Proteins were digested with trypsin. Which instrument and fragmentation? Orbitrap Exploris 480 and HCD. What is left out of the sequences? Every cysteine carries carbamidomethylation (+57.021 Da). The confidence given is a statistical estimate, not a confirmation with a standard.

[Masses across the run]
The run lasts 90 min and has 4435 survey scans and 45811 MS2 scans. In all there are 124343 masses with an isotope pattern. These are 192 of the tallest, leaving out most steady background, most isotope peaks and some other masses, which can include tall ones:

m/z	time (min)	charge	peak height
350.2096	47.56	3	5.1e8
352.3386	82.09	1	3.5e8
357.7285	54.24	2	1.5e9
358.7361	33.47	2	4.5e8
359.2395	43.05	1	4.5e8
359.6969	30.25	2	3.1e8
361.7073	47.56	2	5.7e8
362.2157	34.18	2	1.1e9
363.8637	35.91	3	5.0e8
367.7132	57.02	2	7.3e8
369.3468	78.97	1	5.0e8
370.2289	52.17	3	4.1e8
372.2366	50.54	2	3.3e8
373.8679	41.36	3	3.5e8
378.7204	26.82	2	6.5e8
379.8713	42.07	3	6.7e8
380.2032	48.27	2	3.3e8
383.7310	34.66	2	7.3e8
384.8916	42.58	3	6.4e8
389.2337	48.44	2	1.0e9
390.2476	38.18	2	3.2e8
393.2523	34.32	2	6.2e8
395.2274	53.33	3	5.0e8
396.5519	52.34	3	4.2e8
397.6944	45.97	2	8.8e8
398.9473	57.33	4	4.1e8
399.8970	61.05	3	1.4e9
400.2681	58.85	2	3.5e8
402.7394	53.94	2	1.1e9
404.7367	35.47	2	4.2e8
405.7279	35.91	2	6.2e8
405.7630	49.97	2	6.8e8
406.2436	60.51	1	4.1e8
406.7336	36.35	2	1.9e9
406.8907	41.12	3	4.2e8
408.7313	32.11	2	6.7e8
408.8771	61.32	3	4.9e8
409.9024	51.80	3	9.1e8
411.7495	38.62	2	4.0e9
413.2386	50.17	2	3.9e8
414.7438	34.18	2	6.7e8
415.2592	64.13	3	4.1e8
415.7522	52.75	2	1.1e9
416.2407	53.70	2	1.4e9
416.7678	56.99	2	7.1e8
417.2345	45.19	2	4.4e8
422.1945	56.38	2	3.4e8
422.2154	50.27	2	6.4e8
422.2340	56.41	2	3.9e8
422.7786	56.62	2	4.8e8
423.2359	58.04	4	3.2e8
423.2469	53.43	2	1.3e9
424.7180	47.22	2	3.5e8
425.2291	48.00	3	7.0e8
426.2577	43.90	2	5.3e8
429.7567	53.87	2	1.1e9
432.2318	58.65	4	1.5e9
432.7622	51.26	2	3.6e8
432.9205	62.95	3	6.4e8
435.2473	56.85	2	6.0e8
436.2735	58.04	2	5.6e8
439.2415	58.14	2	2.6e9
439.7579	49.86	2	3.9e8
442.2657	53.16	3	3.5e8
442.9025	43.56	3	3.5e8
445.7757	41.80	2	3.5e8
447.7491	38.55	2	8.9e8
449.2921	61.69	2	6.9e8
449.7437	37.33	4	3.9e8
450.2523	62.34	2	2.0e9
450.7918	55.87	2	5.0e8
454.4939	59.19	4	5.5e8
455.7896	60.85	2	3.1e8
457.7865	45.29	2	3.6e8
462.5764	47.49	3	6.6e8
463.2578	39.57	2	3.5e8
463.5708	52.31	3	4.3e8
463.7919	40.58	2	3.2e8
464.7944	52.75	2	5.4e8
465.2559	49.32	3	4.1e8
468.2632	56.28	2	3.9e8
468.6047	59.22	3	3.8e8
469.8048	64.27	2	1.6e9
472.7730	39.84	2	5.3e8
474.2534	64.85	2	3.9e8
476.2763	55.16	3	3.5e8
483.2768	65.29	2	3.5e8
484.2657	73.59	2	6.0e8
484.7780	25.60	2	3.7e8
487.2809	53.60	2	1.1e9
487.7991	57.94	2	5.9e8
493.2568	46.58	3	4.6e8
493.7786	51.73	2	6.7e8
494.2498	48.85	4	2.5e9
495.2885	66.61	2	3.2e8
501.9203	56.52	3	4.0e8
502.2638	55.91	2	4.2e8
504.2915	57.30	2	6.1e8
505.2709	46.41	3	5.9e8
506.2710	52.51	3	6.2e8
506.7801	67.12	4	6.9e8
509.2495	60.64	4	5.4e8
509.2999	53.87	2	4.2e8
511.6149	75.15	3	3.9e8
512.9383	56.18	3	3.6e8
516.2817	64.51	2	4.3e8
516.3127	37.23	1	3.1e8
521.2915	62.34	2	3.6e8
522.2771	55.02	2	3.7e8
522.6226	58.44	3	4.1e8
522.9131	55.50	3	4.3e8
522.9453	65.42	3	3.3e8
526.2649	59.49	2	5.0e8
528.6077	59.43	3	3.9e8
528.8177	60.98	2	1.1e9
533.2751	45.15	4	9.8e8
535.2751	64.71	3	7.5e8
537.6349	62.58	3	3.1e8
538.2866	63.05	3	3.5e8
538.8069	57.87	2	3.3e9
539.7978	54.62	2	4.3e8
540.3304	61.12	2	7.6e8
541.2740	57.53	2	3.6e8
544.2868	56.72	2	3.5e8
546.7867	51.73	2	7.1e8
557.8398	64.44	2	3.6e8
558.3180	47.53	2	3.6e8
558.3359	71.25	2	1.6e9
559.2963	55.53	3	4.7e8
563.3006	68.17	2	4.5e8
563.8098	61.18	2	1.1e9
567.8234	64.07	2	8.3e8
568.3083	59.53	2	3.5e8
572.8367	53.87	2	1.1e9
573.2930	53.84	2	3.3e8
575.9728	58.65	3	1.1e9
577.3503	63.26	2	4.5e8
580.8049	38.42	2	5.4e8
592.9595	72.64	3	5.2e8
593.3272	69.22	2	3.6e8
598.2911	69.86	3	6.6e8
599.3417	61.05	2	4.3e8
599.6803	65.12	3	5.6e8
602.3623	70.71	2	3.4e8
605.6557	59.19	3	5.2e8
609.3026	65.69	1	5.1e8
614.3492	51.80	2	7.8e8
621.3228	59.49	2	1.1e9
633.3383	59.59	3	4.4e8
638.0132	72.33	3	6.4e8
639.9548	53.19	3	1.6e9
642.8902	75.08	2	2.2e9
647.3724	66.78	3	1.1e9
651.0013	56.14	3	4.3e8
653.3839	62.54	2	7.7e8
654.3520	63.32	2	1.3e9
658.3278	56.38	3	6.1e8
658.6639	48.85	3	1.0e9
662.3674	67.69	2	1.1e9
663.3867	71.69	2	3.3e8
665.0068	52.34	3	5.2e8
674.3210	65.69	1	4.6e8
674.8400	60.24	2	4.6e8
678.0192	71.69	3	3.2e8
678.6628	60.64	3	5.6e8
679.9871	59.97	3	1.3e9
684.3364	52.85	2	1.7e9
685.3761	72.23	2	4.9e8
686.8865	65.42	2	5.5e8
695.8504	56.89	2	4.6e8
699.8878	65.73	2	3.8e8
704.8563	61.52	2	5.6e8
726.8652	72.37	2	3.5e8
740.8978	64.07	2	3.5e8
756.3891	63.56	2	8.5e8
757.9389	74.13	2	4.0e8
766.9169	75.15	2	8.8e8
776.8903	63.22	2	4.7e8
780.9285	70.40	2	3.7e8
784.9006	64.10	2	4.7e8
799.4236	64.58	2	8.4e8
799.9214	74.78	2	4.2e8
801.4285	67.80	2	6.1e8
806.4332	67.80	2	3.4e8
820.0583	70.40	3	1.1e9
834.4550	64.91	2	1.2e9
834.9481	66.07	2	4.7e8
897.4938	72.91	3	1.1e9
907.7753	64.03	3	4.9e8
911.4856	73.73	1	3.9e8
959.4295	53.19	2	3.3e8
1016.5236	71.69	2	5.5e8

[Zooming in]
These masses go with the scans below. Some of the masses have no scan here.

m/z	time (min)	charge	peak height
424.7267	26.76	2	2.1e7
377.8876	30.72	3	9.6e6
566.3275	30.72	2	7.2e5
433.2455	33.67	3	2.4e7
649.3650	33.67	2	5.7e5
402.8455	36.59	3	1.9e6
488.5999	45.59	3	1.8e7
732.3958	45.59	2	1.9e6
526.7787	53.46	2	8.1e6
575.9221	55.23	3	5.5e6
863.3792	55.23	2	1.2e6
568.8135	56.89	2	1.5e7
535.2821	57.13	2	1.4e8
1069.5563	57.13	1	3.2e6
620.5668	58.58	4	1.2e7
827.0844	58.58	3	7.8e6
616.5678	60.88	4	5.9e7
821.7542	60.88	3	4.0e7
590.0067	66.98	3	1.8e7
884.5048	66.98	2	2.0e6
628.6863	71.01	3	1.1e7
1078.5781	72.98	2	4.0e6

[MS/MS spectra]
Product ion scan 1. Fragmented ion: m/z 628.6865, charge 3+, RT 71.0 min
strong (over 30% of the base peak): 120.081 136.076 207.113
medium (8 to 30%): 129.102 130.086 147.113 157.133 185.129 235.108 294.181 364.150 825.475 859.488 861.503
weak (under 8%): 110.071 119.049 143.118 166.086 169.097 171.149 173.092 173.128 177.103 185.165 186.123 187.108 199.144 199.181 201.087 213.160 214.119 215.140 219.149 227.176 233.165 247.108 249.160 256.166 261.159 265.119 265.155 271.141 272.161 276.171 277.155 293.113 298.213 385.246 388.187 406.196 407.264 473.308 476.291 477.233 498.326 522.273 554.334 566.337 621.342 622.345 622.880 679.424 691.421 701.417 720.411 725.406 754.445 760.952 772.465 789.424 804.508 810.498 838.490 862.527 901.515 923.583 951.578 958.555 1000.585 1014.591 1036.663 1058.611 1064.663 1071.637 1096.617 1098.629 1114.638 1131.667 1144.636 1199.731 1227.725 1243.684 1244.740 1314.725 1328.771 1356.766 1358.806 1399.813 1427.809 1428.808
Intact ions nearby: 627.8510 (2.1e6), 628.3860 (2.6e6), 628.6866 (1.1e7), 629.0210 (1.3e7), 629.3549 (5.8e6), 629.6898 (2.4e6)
Assignments: y1 +K = 147.113; y2 +F = 294.181; y3 +I = 407.264; y4 +F = 554.334; y9 = 1131.667; y9++ = 566.337; y10 +L = 1244.740; y10++ = 622.880; y11++ +I = 679.424; y12++ +Y = 760.952; y13++ +E = 825.475; b2 +YA = 235.108; b3 +E = 364.150; y1-H2O = 129.102; y1-NH3 = 130.086; y2-H2O = 276.171; y2-NH3 = 277.155; y9-NH3 = 1114.638; y10-NH3 = 1227.725; a2 = 207.113; int(AE-CO) = 173.092; int(IL-CO) = 199.181; int(AE) = 201.087; int(IL) = 227.176; int(IF-CO) = 233.165; int(IF) = 261.159; int(EY-CO) = 265.119; int(EY) = 293.113; int(EYI-H2O) = 388.187; int(EYI) = 406.196; int(AEYI) = 477.233; imm F = 120.081; imm Y = 136.076
Candidate sequences:
#1 YAEYILNRPPIFIFK	99%
Further peaks fit a co-eluting peptide: AILVSALDNLVK [z=2] - b2 = 185.129; b3 = 298.213; y4 = 473.308; y6 = 701.417; y8 = 859.488; y9 = 958.555; y10 = 1071.637

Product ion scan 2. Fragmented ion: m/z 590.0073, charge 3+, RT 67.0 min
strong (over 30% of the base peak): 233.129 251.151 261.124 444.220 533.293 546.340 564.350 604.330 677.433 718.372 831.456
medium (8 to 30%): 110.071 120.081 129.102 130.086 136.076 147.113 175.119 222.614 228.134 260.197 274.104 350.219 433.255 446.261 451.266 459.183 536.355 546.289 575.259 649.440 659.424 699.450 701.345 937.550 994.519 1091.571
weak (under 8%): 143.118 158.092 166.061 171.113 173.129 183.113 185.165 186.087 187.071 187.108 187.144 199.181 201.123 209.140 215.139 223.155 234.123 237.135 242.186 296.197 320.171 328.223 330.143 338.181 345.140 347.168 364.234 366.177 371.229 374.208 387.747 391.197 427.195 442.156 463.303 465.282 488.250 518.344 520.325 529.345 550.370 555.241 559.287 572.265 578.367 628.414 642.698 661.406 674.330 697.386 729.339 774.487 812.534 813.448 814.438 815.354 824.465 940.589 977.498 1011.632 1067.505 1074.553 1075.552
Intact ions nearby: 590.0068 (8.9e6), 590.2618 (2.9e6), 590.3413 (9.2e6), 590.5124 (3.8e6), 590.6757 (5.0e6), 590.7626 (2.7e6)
Assignments: y1 +K = 147.113; y2 +L = 260.197; y4 +GE = 446.261; y5 +S = 533.293; y6 +A = 604.330; y7 +N = 718.372; y8 +L = 831.456; y9 +Y = 994.519; y10 +P = 1091.571; y10++ = 546.289; b2 +LH = 251.151; b3 +V = 350.219; b4 +T = 451.266; b5 +L = 564.350; b6 +I = 677.433; b7 +P = 774.487; b7++ = 387.747; b8 +Y = 937.550; y1-H2O = 129.102; y1-NH3 = 130.086; y2-H2O = 242.186; y3-H2O = 371.229; y7-NH3 = 701.345; y8-H2O = 813.448; y9-NH3 = 977.498; y10-NH3 = 1074.553; b4-H2O = 433.255; b5-H2O = 546.340; b6-H2O = 659.424; a2 = 223.155; a5 = 536.355; a6 = 649.440; int(NA-CO) = 158.092; int(VT-CO) = 173.129; int(VT-H2O) = 183.113; int(NA) = 186.087; int(GE) = 187.071; int(TL-CO) = 187.144; int(VT) = 201.123; int(HV-CO) = 209.140; int(TL) = 215.139; int(LN) = 228.134; int(PY-CO) = 233.129; int(HV) = 237.135; int(PY) = 261.124; int(SGE) = 274.104; int(HVT-H2O) = 320.171; int(TLI) = 328.223; int(NASG) = 330.143; int(HVT) = 338.181; int(ASGE) = 345.140; int(IPY) = 374.208; int(YLN) = 391.197; int(PYLN) = 488.250; int(PYLNA) = 559.287; imm H = 110.071; imm Y = 136.076; y10-NH3 isotope = 1075.552
Candidate sequences:
#1 LHVTLIPYLNASGELK	99%

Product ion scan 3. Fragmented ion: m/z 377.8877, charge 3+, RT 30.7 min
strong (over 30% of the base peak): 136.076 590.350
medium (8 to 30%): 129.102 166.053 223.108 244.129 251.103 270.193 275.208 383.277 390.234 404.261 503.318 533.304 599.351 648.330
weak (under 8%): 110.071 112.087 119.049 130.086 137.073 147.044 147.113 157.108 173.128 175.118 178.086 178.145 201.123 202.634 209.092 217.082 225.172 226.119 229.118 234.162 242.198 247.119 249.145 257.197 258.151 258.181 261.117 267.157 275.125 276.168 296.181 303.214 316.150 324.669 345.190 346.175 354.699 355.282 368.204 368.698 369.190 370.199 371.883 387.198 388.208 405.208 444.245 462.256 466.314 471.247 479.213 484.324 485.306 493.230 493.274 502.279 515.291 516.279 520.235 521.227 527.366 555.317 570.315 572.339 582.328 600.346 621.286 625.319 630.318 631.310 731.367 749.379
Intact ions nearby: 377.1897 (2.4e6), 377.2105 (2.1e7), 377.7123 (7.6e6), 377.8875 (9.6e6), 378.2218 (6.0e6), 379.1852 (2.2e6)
Assignments: y1 +K = 147.113; y2 +R = 303.214; y3 +T = 404.261; y3++ = 202.634; y4 +E = 533.304; y4++ = 267.157; y5 +D = 648.330; y5++ = 324.669; y6 +T = 749.379; b2 +RI = 270.193; b3 +I = 383.277; b4 +T = 484.324; b5 +D = 599.351; b8++ +ETR = 493.274; y1-H2O = 129.102; y1-NH3 = 130.086; y4-H2O = 515.291; y4-NH3 = 516.279; y4-H2O++ = 258.151; y5-H2O = 630.318; y5-NH3 = 631.310; y6-H2O = 731.367; b4-H2O = 466.314; b5-NH3 = 582.328; a2 = 242.198; a3 = 355.282; prec-H2O+++ = 371.883; int(ETR-H2O) = 369.190; int(ETR) = 387.198; imm R-NH3 = 112.087
Candidate sequences:
#1 RIITDETRK	99%

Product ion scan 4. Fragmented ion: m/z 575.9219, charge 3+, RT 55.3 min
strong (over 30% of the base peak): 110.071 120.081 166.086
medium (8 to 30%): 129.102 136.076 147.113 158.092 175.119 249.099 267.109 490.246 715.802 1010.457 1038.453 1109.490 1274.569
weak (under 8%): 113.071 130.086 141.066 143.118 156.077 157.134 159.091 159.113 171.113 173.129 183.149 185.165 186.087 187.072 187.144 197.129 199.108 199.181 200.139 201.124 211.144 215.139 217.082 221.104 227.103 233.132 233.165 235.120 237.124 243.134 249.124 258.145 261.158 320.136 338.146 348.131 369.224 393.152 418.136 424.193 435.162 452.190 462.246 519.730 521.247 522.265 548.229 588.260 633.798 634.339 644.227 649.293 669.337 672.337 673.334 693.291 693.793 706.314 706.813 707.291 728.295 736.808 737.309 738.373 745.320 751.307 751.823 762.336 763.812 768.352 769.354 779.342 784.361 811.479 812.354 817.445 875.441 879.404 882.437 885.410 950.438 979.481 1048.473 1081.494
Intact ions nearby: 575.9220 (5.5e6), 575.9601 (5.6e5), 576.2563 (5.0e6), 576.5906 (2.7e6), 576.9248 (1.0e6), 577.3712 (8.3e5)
Assignments: y1 +F = 166.086; y2 +A = 237.124; y5 +RFE = 669.337; y6 +D = 784.361; y7 +T = 885.410; y8 +Y = 1048.473; y10 +PE = 1274.569; y11++ +H = 706.314; b2 +NA = 186.087; b4 +EH = 452.190; b12++ = 745.320; b4-NH3 = 435.162; b12-NH3++ = 736.808; a2 = 158.092; a4 = 424.193; int(PE-CO) = 199.108; int(TD) = 217.082; int(PE) = 227.103; int(HP) = 235.120; int(EH-H2O) = 249.099; int(EH) = 267.109; int(AEH-H2O) = 320.136; int(AEH) = 338.146; imm H = 110.071; imm F = 120.081; imm Y = 136.076; y11++ isotope = 706.813; b12-NH3++ isotope = 737.309
Candidate sequences:
#1 NAEHPEYTDRFEAF	99%

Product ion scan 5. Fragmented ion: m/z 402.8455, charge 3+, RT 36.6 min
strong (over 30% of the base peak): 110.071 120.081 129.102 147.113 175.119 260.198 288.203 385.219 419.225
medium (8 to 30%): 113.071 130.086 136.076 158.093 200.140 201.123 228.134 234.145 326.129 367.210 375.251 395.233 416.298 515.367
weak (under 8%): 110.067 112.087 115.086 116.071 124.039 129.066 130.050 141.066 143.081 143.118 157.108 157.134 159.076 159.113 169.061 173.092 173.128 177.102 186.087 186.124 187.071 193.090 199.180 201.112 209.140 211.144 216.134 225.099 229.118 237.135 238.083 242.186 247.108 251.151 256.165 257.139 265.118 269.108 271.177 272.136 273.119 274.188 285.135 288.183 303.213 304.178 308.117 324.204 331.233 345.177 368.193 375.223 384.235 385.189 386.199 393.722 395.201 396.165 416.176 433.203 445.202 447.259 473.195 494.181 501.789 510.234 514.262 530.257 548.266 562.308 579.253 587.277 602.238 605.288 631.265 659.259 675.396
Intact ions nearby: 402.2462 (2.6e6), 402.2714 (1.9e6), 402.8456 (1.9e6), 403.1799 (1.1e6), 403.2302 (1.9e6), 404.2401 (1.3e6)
Assignments: y1 +K = 147.113; y2 +S = 234.145; y4 +GQ = 419.225; y5 +E = 548.266; y6 +G = 605.288; b3 +GMH = 326.129; b4 +F = 473.195; b5 +E = 602.238; b6 +G = 659.259; y1-H2O = 129.102; y1-NH3 = 130.086; y2-H2O = 216.134; y3-NH3 = 345.177; y3-NH3++ = 173.092; y4-H2O++ = 201.112; y5-H2O = 530.257; y6-H2O = 587.277; b3-H2O = 308.117; a4 = 445.202; a6 = 631.265; int(GQS) = 273.119; int(MHF) = 416.176; imm H = 110.071; imm F = 120.081
Candidate sequences:
#1 GMHFEGEGQSK	99%

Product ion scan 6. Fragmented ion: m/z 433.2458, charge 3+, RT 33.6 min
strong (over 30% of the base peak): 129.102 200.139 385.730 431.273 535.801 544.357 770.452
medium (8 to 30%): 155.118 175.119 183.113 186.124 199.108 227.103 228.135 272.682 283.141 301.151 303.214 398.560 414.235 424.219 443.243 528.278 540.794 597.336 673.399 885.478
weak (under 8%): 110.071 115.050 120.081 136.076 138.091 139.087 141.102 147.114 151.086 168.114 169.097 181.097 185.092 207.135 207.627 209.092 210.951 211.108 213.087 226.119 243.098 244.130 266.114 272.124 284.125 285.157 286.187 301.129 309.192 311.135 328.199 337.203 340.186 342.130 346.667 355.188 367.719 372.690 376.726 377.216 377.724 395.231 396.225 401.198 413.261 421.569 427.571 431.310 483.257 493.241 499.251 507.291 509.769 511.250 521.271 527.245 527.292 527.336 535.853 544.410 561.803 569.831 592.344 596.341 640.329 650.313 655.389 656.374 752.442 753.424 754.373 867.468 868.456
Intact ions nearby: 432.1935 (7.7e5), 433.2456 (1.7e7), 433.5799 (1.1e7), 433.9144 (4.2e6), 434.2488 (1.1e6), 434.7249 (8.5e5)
Assignments: y1 +R = 175.119; y2 +K = 303.214; y3 +Q = 431.273; y4 +I = 544.357; y4++ = 272.682; y5 +E = 673.399; y5++ = 337.203; y6 +P = 770.452; y6++ = 385.730; y7 +D = 885.478; y7++ = 443.243; y8++ +K = 507.291; y9++ +G = 535.801; y10++ +L = 592.344; y10+++ = 395.231; b2 +NL = 228.135; b3 +G = 285.157; b5 +KD = 528.278; b7 +PE = 754.373; y2-NH3 = 286.187; y3-H2O = 413.261; y3-NH3++ = 207.627; y4-NH3 = 527.336; y5-H2O = 655.389; y5-NH3 = 656.374; y5-H2O++ = 328.199; y6-H2O = 752.442; y6-NH3 = 753.424; y6-H2O++ = 376.726; y6-NH3++ = 377.216; y7-NH3 = 868.456; y9-NH3++ = 527.292; b2-NH3 = 211.108; b4-NH3 = 396.225; b5-NH3 = 511.250; a2 = 200.139; prec-NH3+++ = 427.571; int(DP-CO) = 185.092; int(GK) = 186.124; int(PE-CO) = 199.108; int(PE-H2O) = 209.092; int(DP) = 213.087; int(PE) = 227.103; int(KD) = 244.130; int(GKD) = 301.151; int(PEI) = 340.186; int(DPE) = 342.130; int(LGKD) = 414.235; int(PEIQK) = 596.341
Candidate sequences:
#1 NLGKDPEIQKR	99%

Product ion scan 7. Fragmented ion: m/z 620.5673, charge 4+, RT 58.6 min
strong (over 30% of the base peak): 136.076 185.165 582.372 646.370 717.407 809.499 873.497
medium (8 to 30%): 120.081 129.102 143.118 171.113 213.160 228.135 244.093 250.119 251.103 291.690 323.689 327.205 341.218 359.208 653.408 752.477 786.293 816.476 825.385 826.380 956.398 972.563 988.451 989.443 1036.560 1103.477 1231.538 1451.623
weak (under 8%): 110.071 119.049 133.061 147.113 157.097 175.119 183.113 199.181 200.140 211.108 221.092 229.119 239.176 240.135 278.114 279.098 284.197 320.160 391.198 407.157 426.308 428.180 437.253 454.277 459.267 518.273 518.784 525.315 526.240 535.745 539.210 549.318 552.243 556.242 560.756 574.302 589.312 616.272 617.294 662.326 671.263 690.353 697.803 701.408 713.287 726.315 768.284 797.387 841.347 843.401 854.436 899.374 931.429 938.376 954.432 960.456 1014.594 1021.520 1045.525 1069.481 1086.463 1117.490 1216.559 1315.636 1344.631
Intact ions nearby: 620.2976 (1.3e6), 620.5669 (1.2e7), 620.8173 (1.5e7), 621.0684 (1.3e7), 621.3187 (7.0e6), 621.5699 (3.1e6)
Assignments: y1 +K = 147.113; y4 +M(ox)VR = 549.318; y5 +P = 646.370; y5++ = 323.689; y6 +A = 717.407; y6++ = 359.208; y7 +V = 816.476; y8 +G = 873.497; y8++ = 437.253; y9 +Y = 1036.560; y9++ = 518.784; b2 +VI = 213.160; b3 +N = 327.205; b10 = 1315.636; y1-H2O = 129.102; y5-CH4SO = 582.372; y5-CH4SO++ = 291.690; y6-CH4SO = 653.408; y7-CH4SO = 752.477; y8-CH4SO = 809.499; y9-CH4SO = 972.563; y10-NH3++ = 574.302; a2 = 185.165; int(VA-CO) = 143.118; int(GV) = 157.097; int(VA) = 171.113; int(IN-CO) = 200.140; int(YG) = 221.092; int(IN) = 228.135; int(DQ) = 244.093; int(NY-CO) = 250.119; int(DY-CO) = 251.103; int(NY) = 278.114; int(DY) = 279.098; int(YGV) = 320.160; int(INY) = 391.198; int(YDQ) = 407.157; imm Y = 136.076
Candidate sequences:
#1 VINYLRDYYDQYGVAPM(ox)VRK	99%

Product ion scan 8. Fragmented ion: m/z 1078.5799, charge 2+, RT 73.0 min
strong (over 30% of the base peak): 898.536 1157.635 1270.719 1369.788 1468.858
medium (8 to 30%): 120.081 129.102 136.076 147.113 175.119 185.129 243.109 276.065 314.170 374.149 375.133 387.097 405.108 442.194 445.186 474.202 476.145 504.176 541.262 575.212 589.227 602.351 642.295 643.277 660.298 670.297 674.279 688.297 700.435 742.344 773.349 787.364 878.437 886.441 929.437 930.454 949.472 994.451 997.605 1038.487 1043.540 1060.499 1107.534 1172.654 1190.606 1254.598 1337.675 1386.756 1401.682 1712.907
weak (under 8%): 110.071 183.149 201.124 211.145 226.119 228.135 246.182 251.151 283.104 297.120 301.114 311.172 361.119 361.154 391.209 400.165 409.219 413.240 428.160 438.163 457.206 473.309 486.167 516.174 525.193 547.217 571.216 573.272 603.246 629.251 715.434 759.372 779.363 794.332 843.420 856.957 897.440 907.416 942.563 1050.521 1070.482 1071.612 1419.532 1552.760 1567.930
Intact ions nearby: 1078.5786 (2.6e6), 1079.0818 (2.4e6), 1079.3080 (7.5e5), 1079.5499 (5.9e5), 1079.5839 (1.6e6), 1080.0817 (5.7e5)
Assignments: y1 +R = 175.119; y6 = 700.435; y8 +PT = 898.536; y9 +V = 997.605; y10 +C = 1157.635; y11 +I = 1270.719; y12 +V = 1369.788; y13 +V = 1468.858; y14 +V = 1567.930; b2 +LA = 185.129; b3 +E = 314.170; b4 +C = 474.202; b5 +D = 589.227; b6 +V = 688.297; b7 +V = 787.364; b8 +V = 886.441; b5-H2O = 571.216; a6 = 660.298; a7 = 759.372; int(PL-CO) = 183.149; int(PL) = 211.145; int(CD) = 276.065; int(AEC) = 361.119; int(CDV) = 375.133; int(ECD-H2O) = 387.097; int(ECD) = 405.108; int(DVVV) = 413.240; int(AECD) = 476.145; int(ECDV) = 504.176
Candidate sequences:
#1 LAECDVVVICVPTPLTITR	99%

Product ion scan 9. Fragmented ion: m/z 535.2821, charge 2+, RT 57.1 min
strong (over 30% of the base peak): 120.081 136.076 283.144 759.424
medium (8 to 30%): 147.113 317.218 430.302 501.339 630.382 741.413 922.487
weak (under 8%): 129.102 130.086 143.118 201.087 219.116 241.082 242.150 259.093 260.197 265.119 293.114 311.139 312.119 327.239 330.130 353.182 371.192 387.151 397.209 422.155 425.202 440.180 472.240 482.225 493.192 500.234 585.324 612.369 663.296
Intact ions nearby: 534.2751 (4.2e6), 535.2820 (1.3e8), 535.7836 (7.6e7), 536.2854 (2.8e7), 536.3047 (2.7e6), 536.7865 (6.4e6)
Assignments: y1 +K = 147.113; y2 +L = 260.197; y3 +G = 317.218; y4 +L = 430.302; y5 +A = 501.339; y6 +E = 630.382; y7 +E = 759.424; y8 +Y = 922.487; b2 +FY = 311.139; b3 +E = 440.180; y1-H2O = 129.102; y1-NH3 = 130.086; y6-H2O = 612.369; y7-H2O = 741.413; a2 = 283.144; int(EA) = 201.087; int(EE-H2O) = 241.082; int(ALG) = 242.150; int(EE) = 259.093; int(YE-CO) = 265.119; int(YE) = 293.114; int(EEA-H2O) = 312.119; int(EEA) = 330.130; int(EALG) = 371.192; int(YEE) = 422.155; int(YEEA) = 493.192; imm F = 120.081; imm Y = 136.076
Candidate sequences:
#1 FYEEALGLK	99%

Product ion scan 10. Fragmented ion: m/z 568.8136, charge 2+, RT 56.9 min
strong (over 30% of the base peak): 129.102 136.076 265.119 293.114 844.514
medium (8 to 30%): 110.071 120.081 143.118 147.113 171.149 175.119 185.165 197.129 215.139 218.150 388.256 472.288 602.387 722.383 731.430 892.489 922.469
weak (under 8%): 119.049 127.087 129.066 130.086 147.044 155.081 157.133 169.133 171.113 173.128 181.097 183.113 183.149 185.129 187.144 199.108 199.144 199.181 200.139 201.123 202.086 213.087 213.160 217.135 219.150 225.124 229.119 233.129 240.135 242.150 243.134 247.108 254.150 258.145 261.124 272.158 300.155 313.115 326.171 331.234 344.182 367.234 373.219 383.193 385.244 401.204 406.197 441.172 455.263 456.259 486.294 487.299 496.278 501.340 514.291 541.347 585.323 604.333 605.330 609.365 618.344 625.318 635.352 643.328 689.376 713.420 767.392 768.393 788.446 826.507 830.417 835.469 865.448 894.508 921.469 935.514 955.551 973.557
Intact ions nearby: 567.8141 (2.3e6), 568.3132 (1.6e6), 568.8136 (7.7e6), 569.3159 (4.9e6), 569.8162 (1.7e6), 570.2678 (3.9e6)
Assignments: y1 +K = 147.113; y2 +A = 218.150; y3 +I = 331.234; y4 +G = 388.256; y5 +I = 501.340; y6 +T = 602.387; y7 +E = 731.430; y8 +I = 844.514; y9 +E = 973.557; b2 +YE = 293.114; b3 +I = 406.197; y1-H2O = 129.102; y1-NH3 = 130.086; y2-H2O = 200.139; y2-NH3 = 201.123; y7-H2O = 713.420; y8-H2O = 826.507; y9-H2O = 955.551; a2 = 265.119; int(IG-CO) = 143.118; int(IA-CO) = 157.133; int(IG) = 171.113; int(IA) = 185.129; int(TI-CO) = 187.144; int(TI-H2O) = 197.129; int(TI) = 215.139; int(EI-H2O) = 225.124; int(GIA) = 242.150; int(EI) = 243.134; int(TIG-H2O) = 254.150; int(TIG) = 272.158; int(IET-H2O) = 326.171; int(IET) = 344.182; int(TIGI) = 385.244; int(ETIG) = 401.204; imm Y = 136.076
Candidate sequences:
#1 YEIETIGIAK	99%
Further peaks fit a co-eluting peptide: VVEGTNGLFVAMPSRK [z=3] - b2 = 199.144; y4 = 487.299; y5 = 618.344; y6 = 689.376; y7 = 788.446; y8 = 935.514

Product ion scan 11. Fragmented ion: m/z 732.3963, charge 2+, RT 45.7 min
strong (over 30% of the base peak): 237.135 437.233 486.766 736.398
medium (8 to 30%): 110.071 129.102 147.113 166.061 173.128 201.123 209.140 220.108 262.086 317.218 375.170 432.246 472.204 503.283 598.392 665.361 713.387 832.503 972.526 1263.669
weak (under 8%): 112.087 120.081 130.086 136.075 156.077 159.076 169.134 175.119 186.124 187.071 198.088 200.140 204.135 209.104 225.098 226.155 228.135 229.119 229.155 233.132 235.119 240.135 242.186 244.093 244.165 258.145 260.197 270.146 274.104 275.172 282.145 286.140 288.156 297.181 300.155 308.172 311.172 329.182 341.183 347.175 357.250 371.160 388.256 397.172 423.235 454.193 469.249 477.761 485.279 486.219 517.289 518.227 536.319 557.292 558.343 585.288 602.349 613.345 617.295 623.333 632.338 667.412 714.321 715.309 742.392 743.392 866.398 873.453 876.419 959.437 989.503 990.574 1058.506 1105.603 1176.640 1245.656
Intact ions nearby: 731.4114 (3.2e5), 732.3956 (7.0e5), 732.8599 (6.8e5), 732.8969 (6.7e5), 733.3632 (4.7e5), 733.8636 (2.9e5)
Assignments: y1 +K = 147.113; y2 +G = 204.135; y3 +A = 275.172; y4 +I = 388.256; y6 +PI = 598.392; y8 +PH = 832.503; y10 +GT = 990.574; y11 +D = 1105.603; y12 +A = 1176.640; y13 +S = 1263.669; y13++ = 632.338; b2 +TV = 201.123; b3 +S = 288.156; b9 = 866.398; y1-H2O = 129.102; y1-NH3 = 130.086; y2-H2O = 186.124; y3-NH3 = 258.145; y13-H2O = 1245.656; y13-H2O++ = 623.333; b3-H2O = 270.146; b4-H2O = 341.183; a2 = 173.128; imm H = 110.071
Candidate sequences:
#1 TVSADGTPHPIIAGK	99%

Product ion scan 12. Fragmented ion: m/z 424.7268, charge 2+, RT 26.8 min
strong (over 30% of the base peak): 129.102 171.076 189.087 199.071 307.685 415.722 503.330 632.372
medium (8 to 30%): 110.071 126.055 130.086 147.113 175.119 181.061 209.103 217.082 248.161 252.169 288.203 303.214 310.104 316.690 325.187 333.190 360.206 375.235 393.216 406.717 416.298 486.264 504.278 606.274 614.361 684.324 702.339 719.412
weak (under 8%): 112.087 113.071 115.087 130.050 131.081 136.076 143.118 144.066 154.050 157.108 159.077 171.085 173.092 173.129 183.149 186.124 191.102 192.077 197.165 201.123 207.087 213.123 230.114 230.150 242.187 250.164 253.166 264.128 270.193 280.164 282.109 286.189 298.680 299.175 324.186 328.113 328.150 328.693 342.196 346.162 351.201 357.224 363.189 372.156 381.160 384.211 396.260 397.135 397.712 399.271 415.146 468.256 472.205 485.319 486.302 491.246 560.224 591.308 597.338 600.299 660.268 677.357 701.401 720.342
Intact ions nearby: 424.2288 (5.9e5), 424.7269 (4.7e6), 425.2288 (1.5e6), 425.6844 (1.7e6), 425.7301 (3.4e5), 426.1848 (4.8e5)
Assignments: y1 +K = 147.113; y2 +R = 303.214; y3 +L = 416.298; y4 +S = 503.330; y4++ = 252.169; y5 +E = 632.372; y5++ = 316.690; y6 +S = 719.412; y6++ = 360.206; b2 +ES = 217.082; b6 = 702.339; y1-H2O = 129.102; y1-NH3 = 130.086; y2-NH3 = 286.189; y3-NH3 = 399.271; y4-H2O = 485.319; y4-NH3 = 486.302; y5-H2O = 614.361; y5-H2O++ = 307.685; y6-H2O = 701.401; y6-H2O++ = 351.201; b2-H2O = 199.071; b3-H2O = 328.113; b4-H2O = 415.146; a2 = 189.087; prec-H2O++ = 415.722; int(SL-CO) = 173.129; int(SL) = 201.123; int(LR) = 270.193; int(SLR) = 357.224; int(ESLR) = 486.264; imm R-NH3 = 112.087
Candidate sequences:
#1 ESESLRK	98%

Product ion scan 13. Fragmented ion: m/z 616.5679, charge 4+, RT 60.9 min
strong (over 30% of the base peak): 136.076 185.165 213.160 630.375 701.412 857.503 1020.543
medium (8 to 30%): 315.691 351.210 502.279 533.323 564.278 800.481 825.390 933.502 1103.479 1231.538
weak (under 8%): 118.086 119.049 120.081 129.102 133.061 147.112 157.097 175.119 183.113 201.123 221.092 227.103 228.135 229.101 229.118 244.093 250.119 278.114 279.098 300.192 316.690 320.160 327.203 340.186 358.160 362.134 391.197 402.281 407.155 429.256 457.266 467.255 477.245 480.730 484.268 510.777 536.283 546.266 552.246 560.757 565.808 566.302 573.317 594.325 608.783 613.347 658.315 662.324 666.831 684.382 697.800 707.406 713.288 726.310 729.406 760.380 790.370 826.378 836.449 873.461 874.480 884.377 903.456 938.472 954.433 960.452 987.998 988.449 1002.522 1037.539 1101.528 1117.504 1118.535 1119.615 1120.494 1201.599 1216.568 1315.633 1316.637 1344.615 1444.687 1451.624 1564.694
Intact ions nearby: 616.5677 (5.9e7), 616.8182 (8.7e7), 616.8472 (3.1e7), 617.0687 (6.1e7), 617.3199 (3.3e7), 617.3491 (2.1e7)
Against scan 7, this peptide measures about 16.00 Da lighter. Recurring here: scan 7's b2, b3, b10 and y1. Moved by the same mass, divided by the ion's charge: that scan's y4 to 533.323, y5 to 630.375, y5++ to 315.691, y6 to 701.412, y6++ to 351.210.
Assignments: y1 +K = 147.112; y3 +VR = 402.281; y4 +M = 533.323; y5 +P = 630.375; y5++ = 315.691; y6 +A = 701.412; y6++ = 351.210; y7 +V = 800.481; y8 +G = 857.503; y8++ = 429.256; b2 +VI = 213.160; b3 +N = 327.203; b7 = 874.480; b8 +Y = 1037.539; b10 +YD = 1315.633; b10++ = 658.315; y1-H2O = 129.102; y5-NH3 = 613.347; y6-NH3 = 684.382; y10-NH3++ = 566.302; a2 = 185.165; int(GV) = 157.097; int(YG) = 221.092; int(IN) = 228.135; int(PM) = 229.101; int(DQ) = 244.093; int(NY-CO) = 250.119; int(NY) = 278.114; int(DY) = 279.098; int(YGV) = 320.160; int(INY) = 391.197; int(YDQ) = 407.155; int(PMVR) = 484.268; imm Y = 136.076; b10 isotope = 1316.637
Candidate sequences:
#1 VINYLRDYYDQYGVAPMVRK	99%

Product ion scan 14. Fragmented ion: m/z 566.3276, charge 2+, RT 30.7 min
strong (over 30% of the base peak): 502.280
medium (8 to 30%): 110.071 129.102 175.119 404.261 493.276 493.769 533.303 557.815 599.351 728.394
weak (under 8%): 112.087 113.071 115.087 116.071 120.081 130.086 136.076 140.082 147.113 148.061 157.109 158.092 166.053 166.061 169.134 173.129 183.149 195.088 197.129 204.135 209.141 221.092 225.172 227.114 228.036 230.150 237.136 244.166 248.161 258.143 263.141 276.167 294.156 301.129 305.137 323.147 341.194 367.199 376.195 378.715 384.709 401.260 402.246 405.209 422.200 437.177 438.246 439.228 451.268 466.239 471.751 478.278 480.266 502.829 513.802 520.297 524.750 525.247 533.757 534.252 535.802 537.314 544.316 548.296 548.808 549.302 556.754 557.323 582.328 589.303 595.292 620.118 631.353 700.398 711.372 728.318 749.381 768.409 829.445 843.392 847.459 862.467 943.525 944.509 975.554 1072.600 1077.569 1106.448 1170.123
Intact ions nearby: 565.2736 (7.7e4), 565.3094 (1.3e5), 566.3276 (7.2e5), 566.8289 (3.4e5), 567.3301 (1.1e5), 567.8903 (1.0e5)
The same neutral mass as scan 3, at another charge and at about the same time. Recurring here: that scan's b5, b8++, y1, y3, y4 and y6.
Assignments: y1 +K = 147.113; y3 +TR = 404.261; y4 +E = 533.303; y6 +TD = 749.381; y7 +I = 862.467; y8 +I = 975.554; b5 = 599.351; b6 +E = 728.394; b7 +T = 829.445; b8++ +R = 493.276; y1-H2O = 129.102; y1-NH3 = 130.086; b5-NH3 = 582.328; b6-NH3 = 711.372; a6 = 700.398; prec-H2O++ = 557.323; prec-NH3++ = 557.815; imm R-NH3 = 112.087
Candidate sequences:
#1 RIITDETRK	99%

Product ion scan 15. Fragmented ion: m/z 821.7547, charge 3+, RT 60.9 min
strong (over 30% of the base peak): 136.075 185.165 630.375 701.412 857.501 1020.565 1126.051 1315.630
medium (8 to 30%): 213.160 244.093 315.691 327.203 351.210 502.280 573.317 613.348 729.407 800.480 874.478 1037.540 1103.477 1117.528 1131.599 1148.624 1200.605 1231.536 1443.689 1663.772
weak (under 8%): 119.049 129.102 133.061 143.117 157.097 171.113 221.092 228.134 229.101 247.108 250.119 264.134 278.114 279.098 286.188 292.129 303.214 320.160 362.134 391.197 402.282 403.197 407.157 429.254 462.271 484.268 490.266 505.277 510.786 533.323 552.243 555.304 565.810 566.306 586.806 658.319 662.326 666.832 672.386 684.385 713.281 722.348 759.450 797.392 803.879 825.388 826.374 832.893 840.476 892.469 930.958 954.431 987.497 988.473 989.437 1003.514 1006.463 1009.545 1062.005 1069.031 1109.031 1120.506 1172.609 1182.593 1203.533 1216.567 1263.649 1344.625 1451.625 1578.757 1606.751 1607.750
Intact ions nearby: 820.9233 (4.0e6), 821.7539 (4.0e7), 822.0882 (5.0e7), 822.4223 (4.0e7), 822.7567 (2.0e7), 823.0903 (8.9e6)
The same neutral mass as scan 13, in a different charge state and at about the same time. Shared peaks include that scan's y4, y5, y5++, y6, y6++, y7, y8 and y8++.
Assignments: y2 +RK = 303.214; y3 +V = 402.282; y4 +M = 533.323; y5 +P = 630.375; y5++ = 315.691; y6 +A = 701.412; y6++ = 351.210; y7 +V = 800.480; y8 +G = 857.501; y8++ = 429.254; y9 +Y = 1020.565; y9++ = 510.786; y10 +Q = 1148.624; y11 +D = 1263.649; y15++ = 930.958; y16++ +L = 987.497; y17++ +Y = 1069.031; y18++ +N = 1126.051; y19++ +I = 1182.593; b2 +VI = 213.160; b3 +N = 327.203; b4 +Y = 490.266; b6 +LR = 759.450; b7 +D = 874.478; b8 +Y = 1037.540; b9 +Y = 1200.605; b10 +D = 1315.630; b10++ = 658.319; b11 +Q = 1443.689; b11++ = 722.348; b12 +Y = 1606.751; b12++ = 803.879; b13 +G = 1663.772; y1-H2O = 129.102; y2-NH3 = 286.188; y5-NH3 = 613.348; y6-NH3 = 684.385; y8-NH3 = 840.476; y10-NH3 = 1131.599; y10-NH3++ = 566.306; y18-NH3++ = 1117.528; a2 = 185.165; a4 = 462.271; a8 = 1009.545; a9 = 1172.609; a12 = 1578.757; int(VA-CO) = 143.117; int(GV) = 157.097; int(VA) = 171.113; int(YG) = 221.092; int(IN) = 228.134; int(PM) = 229.101; int(DQ) = 244.093; int(NY-CO) = 250.119; int(QY-CO) = 264.134; int(NY) = 278.114; int(DY) = 279.098; int(QY) = 292.129; int(YGV) = 320.160; int(INY) = 391.197; int(YDQ) = 407.157; int(PMVR) = 484.268; imm Y = 136.075; b12 isotope = 1607.750
Candidate sequences:
#1 VINYLRDYYDQYGVAPMVRK	99%

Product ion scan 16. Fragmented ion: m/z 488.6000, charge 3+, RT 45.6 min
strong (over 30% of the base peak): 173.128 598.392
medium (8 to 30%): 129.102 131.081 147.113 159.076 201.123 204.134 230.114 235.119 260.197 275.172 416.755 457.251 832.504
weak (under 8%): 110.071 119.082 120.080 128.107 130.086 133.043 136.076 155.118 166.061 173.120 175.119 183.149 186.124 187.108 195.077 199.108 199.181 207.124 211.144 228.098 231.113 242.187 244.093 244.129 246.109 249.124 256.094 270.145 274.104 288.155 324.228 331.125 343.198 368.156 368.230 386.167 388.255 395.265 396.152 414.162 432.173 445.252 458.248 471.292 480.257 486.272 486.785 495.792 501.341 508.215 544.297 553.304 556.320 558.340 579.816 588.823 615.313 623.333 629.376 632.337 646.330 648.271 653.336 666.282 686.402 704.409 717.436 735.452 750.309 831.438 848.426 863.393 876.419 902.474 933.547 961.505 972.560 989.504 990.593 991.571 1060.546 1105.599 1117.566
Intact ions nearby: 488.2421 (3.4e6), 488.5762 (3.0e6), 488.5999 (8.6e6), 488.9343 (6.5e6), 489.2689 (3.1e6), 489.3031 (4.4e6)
The same neutral mass as scan 11, at another charge and at about the same time. Shared peaks include that scan's y1, y2, y3, y4, y6, y8, y11 and y13++.
Assignments: y1 +K = 147.113; y2 +G = 204.134; y3 +A = 275.172; y4 +I = 388.255; y5 +I = 501.341; y6 +P = 598.392; y7 +H = 735.452; y7++ = 368.230; y8 +P = 832.504; y8++ = 416.755; y9 +T = 933.547; y10++ +G = 495.792; y11 +D = 1105.599; y11++ = 553.304; y12++ +A = 588.823; y13++ +S = 632.337; b2 +TV = 201.123; b3 +S = 288.155; y1-H2O = 129.102; y1-NH3 = 130.086; y2-H2O = 186.124; y2-NH3 = 187.108; y10-H2O = 972.560; y10-H2O++ = 486.785; y11-H2O++ = 544.297; y12-H2O++ = 579.816; y13-H2O++ = 623.333; b3-H2O = 270.145; a2 = 173.128; int(SA-CO) = 131.081; int(SA) = 159.076; int(PI-CO) = 183.149; int(TP) = 199.108; int(PH-CO) = 207.124; int(PI) = 211.144; int(PH) = 235.119; int(ADG) = 244.093; int(SAD-H2O) = 256.094; int(SAD) = 274.104; int(PII) = 324.228; int(SADG) = 331.125; int(PIIA) = 395.265; int(PHPI) = 445.252; int(PHPII) = 558.340; int(PHPIIA) = 629.376; imm H = 110.071
Candidate sequences:
#1 TVSADGTPHPIIAGK	99%

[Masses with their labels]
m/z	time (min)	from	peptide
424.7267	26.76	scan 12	ESESLRK
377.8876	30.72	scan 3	RIITDETRK
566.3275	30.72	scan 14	RIITDETRK
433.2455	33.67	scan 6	NLGKDPEIQKR
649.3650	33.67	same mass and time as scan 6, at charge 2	NLGKDPEIQKR
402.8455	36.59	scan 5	GMHFEGEGQSK
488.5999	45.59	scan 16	TVSADGTPHPIIAGK
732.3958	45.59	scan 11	TVSADGTPHPIIAGK
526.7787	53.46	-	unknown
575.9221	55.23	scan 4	NAEHPEYTDRFEAF
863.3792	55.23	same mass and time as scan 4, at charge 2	NAEHPEYTDRFEAF
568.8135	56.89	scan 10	YEIETIGIAK
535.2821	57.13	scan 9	FYEEALGLK
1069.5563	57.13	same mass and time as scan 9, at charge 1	FYEEALGLK
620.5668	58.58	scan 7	VINYLRDYYDQYGVAPM(ox)VRK
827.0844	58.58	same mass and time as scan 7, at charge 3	VINYLRDYYDQYGVAPM(ox)VRK
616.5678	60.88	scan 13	VINYLRDYYDQYGVAPMVRK
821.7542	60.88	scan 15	VINYLRDYYDQYGVAPMVRK
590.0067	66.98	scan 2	LHVTLIPYLNASGELK
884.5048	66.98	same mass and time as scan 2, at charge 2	LHVTLIPYLNASGELK
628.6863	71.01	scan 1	YAEYILNRPPIFIFK
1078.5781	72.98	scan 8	LAECDVVVICVPTPLTITR